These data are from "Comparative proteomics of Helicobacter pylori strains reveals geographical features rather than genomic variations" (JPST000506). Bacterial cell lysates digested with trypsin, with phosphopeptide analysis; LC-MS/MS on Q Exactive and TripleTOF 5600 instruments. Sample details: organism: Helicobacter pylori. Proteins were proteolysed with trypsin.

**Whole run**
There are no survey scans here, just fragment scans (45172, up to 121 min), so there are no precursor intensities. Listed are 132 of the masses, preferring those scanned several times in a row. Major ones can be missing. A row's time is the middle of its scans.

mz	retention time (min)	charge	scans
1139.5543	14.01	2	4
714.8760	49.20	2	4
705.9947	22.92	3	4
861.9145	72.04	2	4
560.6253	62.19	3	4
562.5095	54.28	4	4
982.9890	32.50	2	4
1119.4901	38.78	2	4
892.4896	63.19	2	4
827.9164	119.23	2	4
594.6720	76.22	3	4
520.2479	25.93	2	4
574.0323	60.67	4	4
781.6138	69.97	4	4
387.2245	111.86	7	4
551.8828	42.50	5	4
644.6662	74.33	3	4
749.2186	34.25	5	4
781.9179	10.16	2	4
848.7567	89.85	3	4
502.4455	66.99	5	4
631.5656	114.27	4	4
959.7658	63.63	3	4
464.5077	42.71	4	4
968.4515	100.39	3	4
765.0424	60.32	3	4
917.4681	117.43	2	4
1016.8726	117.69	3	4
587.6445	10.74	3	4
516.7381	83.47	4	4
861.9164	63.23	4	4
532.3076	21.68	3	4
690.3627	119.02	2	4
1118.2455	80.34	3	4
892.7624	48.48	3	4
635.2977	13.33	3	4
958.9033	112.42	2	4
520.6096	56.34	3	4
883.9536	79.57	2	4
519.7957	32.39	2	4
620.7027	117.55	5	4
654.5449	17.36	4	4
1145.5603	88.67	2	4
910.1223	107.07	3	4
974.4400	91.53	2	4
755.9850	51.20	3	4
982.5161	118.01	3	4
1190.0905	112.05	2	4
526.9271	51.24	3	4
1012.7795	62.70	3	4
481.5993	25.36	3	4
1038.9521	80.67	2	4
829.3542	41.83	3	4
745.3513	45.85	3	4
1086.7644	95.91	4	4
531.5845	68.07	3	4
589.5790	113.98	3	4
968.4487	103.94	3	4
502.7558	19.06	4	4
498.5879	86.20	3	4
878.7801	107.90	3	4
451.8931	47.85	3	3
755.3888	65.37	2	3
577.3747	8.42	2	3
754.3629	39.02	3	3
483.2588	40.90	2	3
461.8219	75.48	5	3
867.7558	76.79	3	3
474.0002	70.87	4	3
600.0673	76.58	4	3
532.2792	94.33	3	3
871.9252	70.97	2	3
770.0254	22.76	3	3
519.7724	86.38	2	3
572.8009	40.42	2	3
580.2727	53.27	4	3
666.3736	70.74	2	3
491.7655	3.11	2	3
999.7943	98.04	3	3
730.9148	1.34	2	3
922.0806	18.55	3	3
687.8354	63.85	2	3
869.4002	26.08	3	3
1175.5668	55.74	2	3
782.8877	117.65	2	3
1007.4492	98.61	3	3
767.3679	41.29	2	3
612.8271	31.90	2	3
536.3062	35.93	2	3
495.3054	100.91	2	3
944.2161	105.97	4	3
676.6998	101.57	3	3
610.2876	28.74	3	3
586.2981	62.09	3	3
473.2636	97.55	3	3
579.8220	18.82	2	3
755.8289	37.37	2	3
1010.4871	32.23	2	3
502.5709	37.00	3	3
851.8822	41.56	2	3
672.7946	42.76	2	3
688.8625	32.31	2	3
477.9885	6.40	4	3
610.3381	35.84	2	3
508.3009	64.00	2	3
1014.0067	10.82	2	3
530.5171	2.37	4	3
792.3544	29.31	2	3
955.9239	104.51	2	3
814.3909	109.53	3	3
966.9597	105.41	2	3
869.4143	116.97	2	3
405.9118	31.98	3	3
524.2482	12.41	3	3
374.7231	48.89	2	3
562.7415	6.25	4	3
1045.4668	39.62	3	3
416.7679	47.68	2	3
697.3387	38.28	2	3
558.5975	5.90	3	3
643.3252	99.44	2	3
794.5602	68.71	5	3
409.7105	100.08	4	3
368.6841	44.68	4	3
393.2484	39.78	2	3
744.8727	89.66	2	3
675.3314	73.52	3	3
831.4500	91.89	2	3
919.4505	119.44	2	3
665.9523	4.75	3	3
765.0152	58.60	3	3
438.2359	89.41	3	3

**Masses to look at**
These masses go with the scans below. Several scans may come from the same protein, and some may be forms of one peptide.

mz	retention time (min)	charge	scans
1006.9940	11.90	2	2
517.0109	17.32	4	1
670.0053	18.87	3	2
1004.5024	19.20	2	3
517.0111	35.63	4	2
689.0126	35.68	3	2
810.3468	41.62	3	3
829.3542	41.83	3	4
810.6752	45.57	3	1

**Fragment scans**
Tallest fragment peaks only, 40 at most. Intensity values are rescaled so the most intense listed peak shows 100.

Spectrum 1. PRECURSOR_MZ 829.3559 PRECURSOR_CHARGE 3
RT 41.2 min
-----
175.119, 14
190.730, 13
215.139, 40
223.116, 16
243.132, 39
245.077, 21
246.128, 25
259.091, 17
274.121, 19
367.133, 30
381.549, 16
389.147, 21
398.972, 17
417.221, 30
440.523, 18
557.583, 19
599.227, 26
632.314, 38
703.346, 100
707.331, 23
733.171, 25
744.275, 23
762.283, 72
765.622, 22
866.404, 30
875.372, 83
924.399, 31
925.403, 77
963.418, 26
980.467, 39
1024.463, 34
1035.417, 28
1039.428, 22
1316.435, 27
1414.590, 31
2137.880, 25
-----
Leading candidate: [Carbamidomethyl]-GHDMTYIC[Carbamidomethyl]LDNENYANTGGQR
Reliability: 65%
Lower-ranked matches: GH[Carbamidomethyl]DMTYIC[Carbamidomethyl]LDNENYANTGGQR, probability 5%
The site of the modification is ambiguous.
From: Pyruvate ferredoxin oxidoreductase (DD776_06115, A0A0L0Q4W7), if the peptide is right
Fragment ions (top candidate):
y1: 175.119
IC[Carbamidomethyl]-CO internal: 246.128
IC[Carbamidomethyl] internal: 274.121
b3: 367.133
C[Carbamidomethyl]LD internal: 389.147
y4: 417.221
b5: 599.227
y6: 632.314
y7: 703.346
b6-H2O: 744.275
b6: 762.283
y8: 866.404
b7: 875.372
y9-NH3: 963.418
y9: 980.467
b8: 1035.417

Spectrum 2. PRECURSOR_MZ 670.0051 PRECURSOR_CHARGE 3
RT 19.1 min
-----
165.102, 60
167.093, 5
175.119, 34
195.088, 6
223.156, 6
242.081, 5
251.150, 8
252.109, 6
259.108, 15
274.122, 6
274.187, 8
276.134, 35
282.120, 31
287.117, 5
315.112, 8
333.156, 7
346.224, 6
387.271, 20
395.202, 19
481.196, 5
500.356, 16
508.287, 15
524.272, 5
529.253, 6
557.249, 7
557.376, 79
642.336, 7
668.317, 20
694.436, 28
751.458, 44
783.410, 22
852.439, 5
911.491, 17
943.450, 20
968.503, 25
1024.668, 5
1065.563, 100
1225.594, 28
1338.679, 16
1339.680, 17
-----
Leading candidate: FQGSHLLC[Carbamidomethyl]PGC[Carbamidomethyl]GHGIIVR
Reliability: 99%
From: Pyruvate ferredoxin oxidoreductase (DD776_06115, A0A0L0Q4W7)
Fragment ions:
GH-CO internal: 167.093
y1: 175.119
GH internal: 195.088
HL-CO internal: 223.156
HL internal: 251.150
GHG internal: 252.109
b2-NH3: 259.108
LC[Carbamidomethyl] internal: 274.122
y2: 274.187
b2: 276.134
GSH internal: 282.120
C[Carbamidomethyl]PG internal: 315.112
b3: 333.156
y3: 387.271
GSHL internal: 395.202
y4: 500.356
a5: 529.253
b5: 557.249
y5: 557.376
y6: 694.436
y7: 751.458
b7: 783.410
y8: 911.491
b8: 943.450
y9: 968.503
y10: 1065.563
y11: 1225.594
y12: 1338.679
y12 iso1: 1339.680

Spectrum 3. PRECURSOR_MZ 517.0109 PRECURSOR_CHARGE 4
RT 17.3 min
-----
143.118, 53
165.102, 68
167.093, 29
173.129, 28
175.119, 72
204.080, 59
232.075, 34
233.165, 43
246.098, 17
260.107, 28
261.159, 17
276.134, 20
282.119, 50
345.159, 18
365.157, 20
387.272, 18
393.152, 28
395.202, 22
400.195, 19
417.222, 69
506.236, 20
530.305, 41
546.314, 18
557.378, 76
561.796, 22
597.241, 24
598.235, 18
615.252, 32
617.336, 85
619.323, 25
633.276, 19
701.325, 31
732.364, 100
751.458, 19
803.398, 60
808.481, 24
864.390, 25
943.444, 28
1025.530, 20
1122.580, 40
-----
Leading candidate: FQGSHLLC[Carbamidomethyl]PGC[Carbamidomethyl]GH[Carbamidomethyl]GIIVR
Reliability: 40%
From: Pyruvate ferredoxin oxidoreductase (DD776_06115, A0A0L0Q4W7), if the peptide is right
Fragment ions:
y1: 175.119
b2: 276.134
GSH internal: 282.119
y3: 387.272
GSHL internal: 395.202
y5: 557.378
y10++: 561.796
y6: 751.458
y7: 808.481
b8: 943.444
y9: 1025.530
y10: 1122.580

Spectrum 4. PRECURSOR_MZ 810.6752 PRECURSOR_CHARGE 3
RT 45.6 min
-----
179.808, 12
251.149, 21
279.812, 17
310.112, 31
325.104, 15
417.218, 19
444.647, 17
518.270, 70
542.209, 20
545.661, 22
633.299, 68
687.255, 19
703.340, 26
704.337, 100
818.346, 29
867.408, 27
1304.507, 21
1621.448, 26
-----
Leading candidate: GHDMTYIC[Carbamidomethyl]LDNENYAN[Deamidated]TGGQR
Reliability: 90%
From: Pyruvate ferredoxin oxidoreductase (DD776_06115, A0A0L0Q4W7)
Fragment ions:
b3: 310.112
y4: 417.218
y5: 518.270
b5: 542.209
y6: 633.299
b6-H2O: 687.255
y7: 704.337
b7: 818.346
y8: 867.408

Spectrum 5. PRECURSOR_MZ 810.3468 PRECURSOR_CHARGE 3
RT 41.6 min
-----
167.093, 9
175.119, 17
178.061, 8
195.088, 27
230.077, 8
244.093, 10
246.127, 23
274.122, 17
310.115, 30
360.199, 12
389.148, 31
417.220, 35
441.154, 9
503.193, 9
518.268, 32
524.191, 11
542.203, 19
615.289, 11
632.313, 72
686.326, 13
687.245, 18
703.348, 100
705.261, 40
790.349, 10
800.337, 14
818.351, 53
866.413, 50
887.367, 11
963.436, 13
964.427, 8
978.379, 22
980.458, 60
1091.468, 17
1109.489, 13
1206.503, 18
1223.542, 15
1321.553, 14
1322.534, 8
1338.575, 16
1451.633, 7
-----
Compared with scan 4, the neutral mass is about 0.99 Da lighter. Shared peaks include scan 4's b3, b5, b7, y4 and y5. Shifted by that mass: scan 4's y6 to 632.313, y7 to 703.348, y8 to 866.413.
Leading candidate: GHDMTYIC[Carbamidomethyl]LDNENYANTGGQR
Reliability: 99%
From: Pyruvate ferredoxin oxidoreductase (DD776_06115, A0A0L0Q4W7)
Fragment ions:
a2: 167.093
y1: 175.119
b2: 195.088
DN internal: 230.077
NE internal: 244.093
IC[Carbamidomethyl]-CO internal: 246.127
IC[Carbamidomethyl] internal: 274.122
b3: 310.115
y3: 360.199
C[Carbamidomethyl]LD internal: 389.148
y4: 417.220
b4: 441.154
C[Carbamidomethyl]LDN internal: 503.193
y5: 518.268
b5-H2O: 524.191
b5: 542.203
y6-NH3: 615.289
y6: 632.313
y7-NH3: 686.326
y7: 703.348
b6: 705.261
b7-H2O: 800.337
b7: 818.351
y8: 866.413
y9-NH3: 963.436
b8: 978.379
y9: 980.458
b9: 1091.468
y10: 1109.489
b10: 1206.503
y11: 1223.542
y12-NH3: 1321.553
y12: 1338.575
y13: 1451.633

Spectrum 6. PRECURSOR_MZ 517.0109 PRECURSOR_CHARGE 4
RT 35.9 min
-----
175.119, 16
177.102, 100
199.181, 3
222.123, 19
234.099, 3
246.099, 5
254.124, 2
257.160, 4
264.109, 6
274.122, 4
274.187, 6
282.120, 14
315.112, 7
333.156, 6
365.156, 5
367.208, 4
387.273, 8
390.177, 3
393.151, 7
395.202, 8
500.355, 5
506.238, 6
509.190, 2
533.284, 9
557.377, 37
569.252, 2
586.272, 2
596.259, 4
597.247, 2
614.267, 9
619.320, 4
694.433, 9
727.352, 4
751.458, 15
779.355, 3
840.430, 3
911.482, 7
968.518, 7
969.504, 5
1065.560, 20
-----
Relative to scan 2, the neutral mass is about 57.02 Da heavier. The peaks in common include scan 2's y2, y3, y4, y5, y6, y7, y8 and y10. Shifted by that mass: scan 2's b2 to 333.156, b3 to 390.177, b5 to 614.267, b7 to 840.430.
Leading candidate: [Carbamidomethyl]-FQGSHLLC[Carbamidomethyl]PGC[Carbamidomethyl]GHGIIVR
Reliability: 75%
From: Pyruvate ferredoxin oxidoreductase (DD776_06115, A0A0L0Q4W7), if the peptide is right
Fragment ions:
y1: 175.119
a1: 177.102
y2-NH3: 257.160
GSH-H2O internal: 264.109
LC[Carbamidomethyl] internal: 274.122
y2: 274.187
GSH internal: 282.120
C[Carbamidomethyl]PG internal: 315.112
b2: 333.156
y3: 387.273
b3: 390.177
GSHL internal: 395.202
y4: 500.355
PGC[Carbamidomethyl]GH internal: 509.190
y10++: 533.284
y5: 557.377
a5: 586.272
b5-H2O: 596.259
b5-NH3: 597.247
b5: 614.267
y6: 694.433
b6: 727.352
y7: 751.458
b7: 840.430
y8: 911.482
y10: 1065.560

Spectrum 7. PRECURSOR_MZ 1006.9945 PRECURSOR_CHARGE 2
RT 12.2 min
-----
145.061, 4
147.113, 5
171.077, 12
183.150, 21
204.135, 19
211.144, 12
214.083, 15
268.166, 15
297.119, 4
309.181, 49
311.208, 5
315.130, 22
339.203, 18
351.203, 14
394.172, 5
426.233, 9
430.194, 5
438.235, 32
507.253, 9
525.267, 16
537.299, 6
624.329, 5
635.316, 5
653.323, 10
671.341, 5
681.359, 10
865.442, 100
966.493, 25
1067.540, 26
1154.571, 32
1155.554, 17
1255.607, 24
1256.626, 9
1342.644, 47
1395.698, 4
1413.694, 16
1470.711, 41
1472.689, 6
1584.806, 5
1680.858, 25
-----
Leading candidate: SGSTPLGASTSTTPSGSVSFGK
Reliability: 99%
From: Pyruvate ferredoxin oxidoreductase (DD776_06115, A0A0L0Q4W7)
Fragment ions:
b2: 145.061
y1: 147.113
PL-CO internal: 183.150
y2: 204.135
PL internal: 211.144
b3-H2O: 214.083
PLG internal: 268.166
b4-H2O: 315.130
PLGA internal: 339.203
y3: 351.203
PLGAS internal: 426.233
b5: 430.194
y4: 438.235
b6-H2O: 525.267
y5: 537.299
y6: 624.329
b8-H2O: 653.323
b8: 671.341
y7: 681.359
y9: 865.442
y10: 966.493
y11: 1067.540
y12: 1154.571
y13: 1255.607
y14: 1342.644
y15: 1413.694
y16: 1470.711
y18: 1680.858

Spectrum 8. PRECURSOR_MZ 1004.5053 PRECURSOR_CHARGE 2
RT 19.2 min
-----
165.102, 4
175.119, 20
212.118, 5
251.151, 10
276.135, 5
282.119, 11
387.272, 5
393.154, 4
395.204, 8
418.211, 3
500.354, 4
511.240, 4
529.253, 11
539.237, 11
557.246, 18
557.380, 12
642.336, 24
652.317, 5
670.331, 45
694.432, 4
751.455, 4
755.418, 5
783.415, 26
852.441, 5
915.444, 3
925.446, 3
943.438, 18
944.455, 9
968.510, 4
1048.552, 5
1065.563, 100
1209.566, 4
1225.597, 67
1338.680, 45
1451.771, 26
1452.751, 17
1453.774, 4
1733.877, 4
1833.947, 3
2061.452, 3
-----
Same neutral mass as scan 2, in a different charge state and at about the same time. Recurring here: that scan's y4, y5, y6, y7, y9, y10, y11 and y12.
Leading candidate: FQGSHLLC[Carbamidomethyl]PGC[Carbamidomethyl]GHGIIVR
Reliability: 99%
From: Pyruvate ferredoxin oxidoreductase (DD776_06115, A0A0L0Q4W7)
Fragment ions:
y1: 175.119
HL internal: 251.151
b2: 276.135
GSH internal: 282.119
y3: 387.272
GSHL internal: 395.204
y4: 500.354
a5: 529.253
b5-H2O: 539.237
b5: 557.246
y5: 557.380
a6: 642.336
b6-H2O: 652.317
b6: 670.331
y6: 694.432
y7: 751.455
a7: 755.418
b7: 783.415
b8: 943.438
y9: 968.510
y10: 1065.563
y11: 1225.597
y12: 1338.680
y13: 1451.771

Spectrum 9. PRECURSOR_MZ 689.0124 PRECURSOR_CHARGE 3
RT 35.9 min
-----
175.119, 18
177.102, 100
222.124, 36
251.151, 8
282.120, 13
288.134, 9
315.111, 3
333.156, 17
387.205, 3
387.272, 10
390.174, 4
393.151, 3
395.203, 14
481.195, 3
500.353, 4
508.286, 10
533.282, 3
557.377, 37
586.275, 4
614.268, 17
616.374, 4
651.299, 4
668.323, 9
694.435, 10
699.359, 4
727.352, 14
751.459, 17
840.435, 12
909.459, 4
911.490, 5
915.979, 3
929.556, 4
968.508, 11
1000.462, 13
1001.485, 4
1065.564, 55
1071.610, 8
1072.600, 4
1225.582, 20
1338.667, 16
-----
Compared with scan 8, this peptide measures about 57.02 Da heavier. Shared peaks include scan 8's y4, y5, y6, y7, y9, y10, y11 and y12. Shifted by that mass: that scan's b2 to 333.156, b5 to 614.268, b6 to 727.352, b7 to 840.435, b8 to 1000.462.
Leading candidate: [Carbamidomethyl]-FQGSHLLC[Carbamidomethyl]PGC[Carbamidomethyl]GHGIIVR
Reliability: 75%
From: Pyruvate ferredoxin oxidoreductase (DD776_06115, A0A0L0Q4W7), if the peptide is right
Fragment ions:
y1: 175.119
a1: 177.102
HL internal: 251.151
GSH internal: 282.120
C[Carbamidomethyl]PG internal: 315.111
b2: 333.156
LLC[Carbamidomethyl] internal: 387.205
y3: 387.272
b3: 390.174
GSHL internal: 395.203
y4: 500.353
y10++: 533.282
y5: 557.377
a5: 586.275
b5: 614.268
y6: 694.435
a6: 699.359
b6: 727.352
y7: 751.459
b7: 840.435
y8: 911.490
y9: 968.508
b8: 1000.462
y10: 1065.564
y11: 1225.582
y12: 1338.667

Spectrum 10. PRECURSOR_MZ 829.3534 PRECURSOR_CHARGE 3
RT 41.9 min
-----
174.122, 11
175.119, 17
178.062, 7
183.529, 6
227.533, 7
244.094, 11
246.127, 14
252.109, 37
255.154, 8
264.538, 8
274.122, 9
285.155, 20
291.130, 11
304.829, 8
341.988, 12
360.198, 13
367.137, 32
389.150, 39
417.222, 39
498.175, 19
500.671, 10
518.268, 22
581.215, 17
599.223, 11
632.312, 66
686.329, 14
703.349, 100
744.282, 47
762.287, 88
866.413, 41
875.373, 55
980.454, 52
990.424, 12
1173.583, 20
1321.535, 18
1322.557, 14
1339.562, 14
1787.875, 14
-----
Relative to scan 5, this peptide measures about 57.02 Da heavier. Shared peaks include scan 5's y1, y3, y4, y5, y6, y7, y8 and y9. Moved by the same mass: that scan's b2 to 252.109, b3 to 367.137, b4 to 498.175, b5 to 599.223, b6 to 762.287.
Leading candidate: [Carbamidomethyl]-GHDMTYIC[Carbamidomethyl]LDNENYANTGGQR
Reliability: 70%
From: Pyruvate ferredoxin oxidoreductase (DD776_06115, A0A0L0Q4W7), if the peptide is right
Fragment ions:
y1: 175.119
NE internal: 244.094
IC[Carbamidomethyl]-CO internal: 246.127
b2: 252.109
IC[Carbamidomethyl] internal: 274.122
y3: 360.198
b3: 367.137
C[Carbamidomethyl]LD internal: 389.150
y4: 417.222
b4: 498.175
y5: 518.268
b5-H2O: 581.215
b5: 599.223
y6: 632.312
y7-NH3: 686.329
y7: 703.349
b6-H2O: 744.282
b6: 762.287
y8: 866.413
b7: 875.373
y9: 980.454
y12-NH3: 1321.535

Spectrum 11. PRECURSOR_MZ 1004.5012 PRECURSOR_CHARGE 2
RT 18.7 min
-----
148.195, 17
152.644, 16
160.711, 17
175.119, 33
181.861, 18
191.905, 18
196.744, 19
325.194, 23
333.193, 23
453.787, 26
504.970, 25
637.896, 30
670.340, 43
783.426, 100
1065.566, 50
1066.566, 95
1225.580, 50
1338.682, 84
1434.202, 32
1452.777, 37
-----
The same neutral mass as scan 2, in a different charge state and at about the same time. Recurring here: that scan's b7, y1, y10, y11 and y12.
Leading candidate: FQGSHLLC[Carbamidomethyl]PGC[Carbamidomethyl]GHGIIVR
Reliability: 60%
From: Pyruvate ferredoxin oxidoreductase (DD776_06115, A0A0L0Q4W7), if the peptide is right
Fragment ions:
y1: 175.119
b6: 670.340
b7: 783.426
y10: 1065.566
y11: 1225.580
y12: 1338.682

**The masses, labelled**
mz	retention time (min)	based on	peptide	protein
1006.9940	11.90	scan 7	SGSTPLGASTSTTPSGSVSFGK	Pyruvate ferredoxin oxidoreductase (A0A0L0Q4W7)
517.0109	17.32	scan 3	FQGSHLLC[Carbamidomethyl]PGC[Carbamidomethyl]GH[Carbamidomethyl]GIIVR (only a guess)	Pyruvate ferredoxin oxidoreductase (A0A0L0Q4W7), if the peptide is right
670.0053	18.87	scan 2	FQGSHLLC[Carbamidomethyl]PGC[Carbamidomethyl]GHGIIVR	Pyruvate ferredoxin oxidoreductase (A0A0L0Q4W7)
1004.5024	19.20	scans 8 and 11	FQGSHLLC[Carbamidomethyl]PGC[Carbamidomethyl]GHGIIVR	Pyruvate ferredoxin oxidoreductase (A0A0L0Q4W7)
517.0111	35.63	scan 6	[Carbamidomethyl]-FQGSHLLC[Carbamidomethyl]PGC[Carbamidomethyl]GHGIIVR (uncertain)	Pyruvate ferredoxin oxidoreductase (A0A0L0Q4W7), if the peptide is right
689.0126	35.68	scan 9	[Carbamidomethyl]-FQGSHLLC[Carbamidomethyl]PGC[Carbamidomethyl]GHGIIVR (uncertain)	Pyruvate ferredoxin oxidoreductase (A0A0L0Q4W7), if the peptide is right
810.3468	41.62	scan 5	GHDMTYIC[Carbamidomethyl]LDNENYANTGGQR	Pyruvate ferredoxin oxidoreductase (A0A0L0Q4W7)
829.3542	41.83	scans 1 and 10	[Carbamidomethyl]-GHDMTYIC[Carbamidomethyl]LDNENYANTGGQR (uncertain)	Pyruvate ferredoxin oxidoreductase (A0A0L0Q4W7), if the peptide is right
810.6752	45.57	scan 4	GHDMTYIC[Carbamidomethyl]LDNENYAN[Deamidated]TGGQR	Pyruvate ferredoxin oxidoreductase (A0A0L0Q4W7)

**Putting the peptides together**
- Scans 2, 4, 5, 7 and 8: 3 peptides of Pyruvate ferredoxin oxidoreductase (DD776_06115, A0A0L0Q4W7). These scans cover residues 18-35 and 129-171 of its 314 residues. Scans 1, 3, 6, 9, 10 and 11 may belong here too.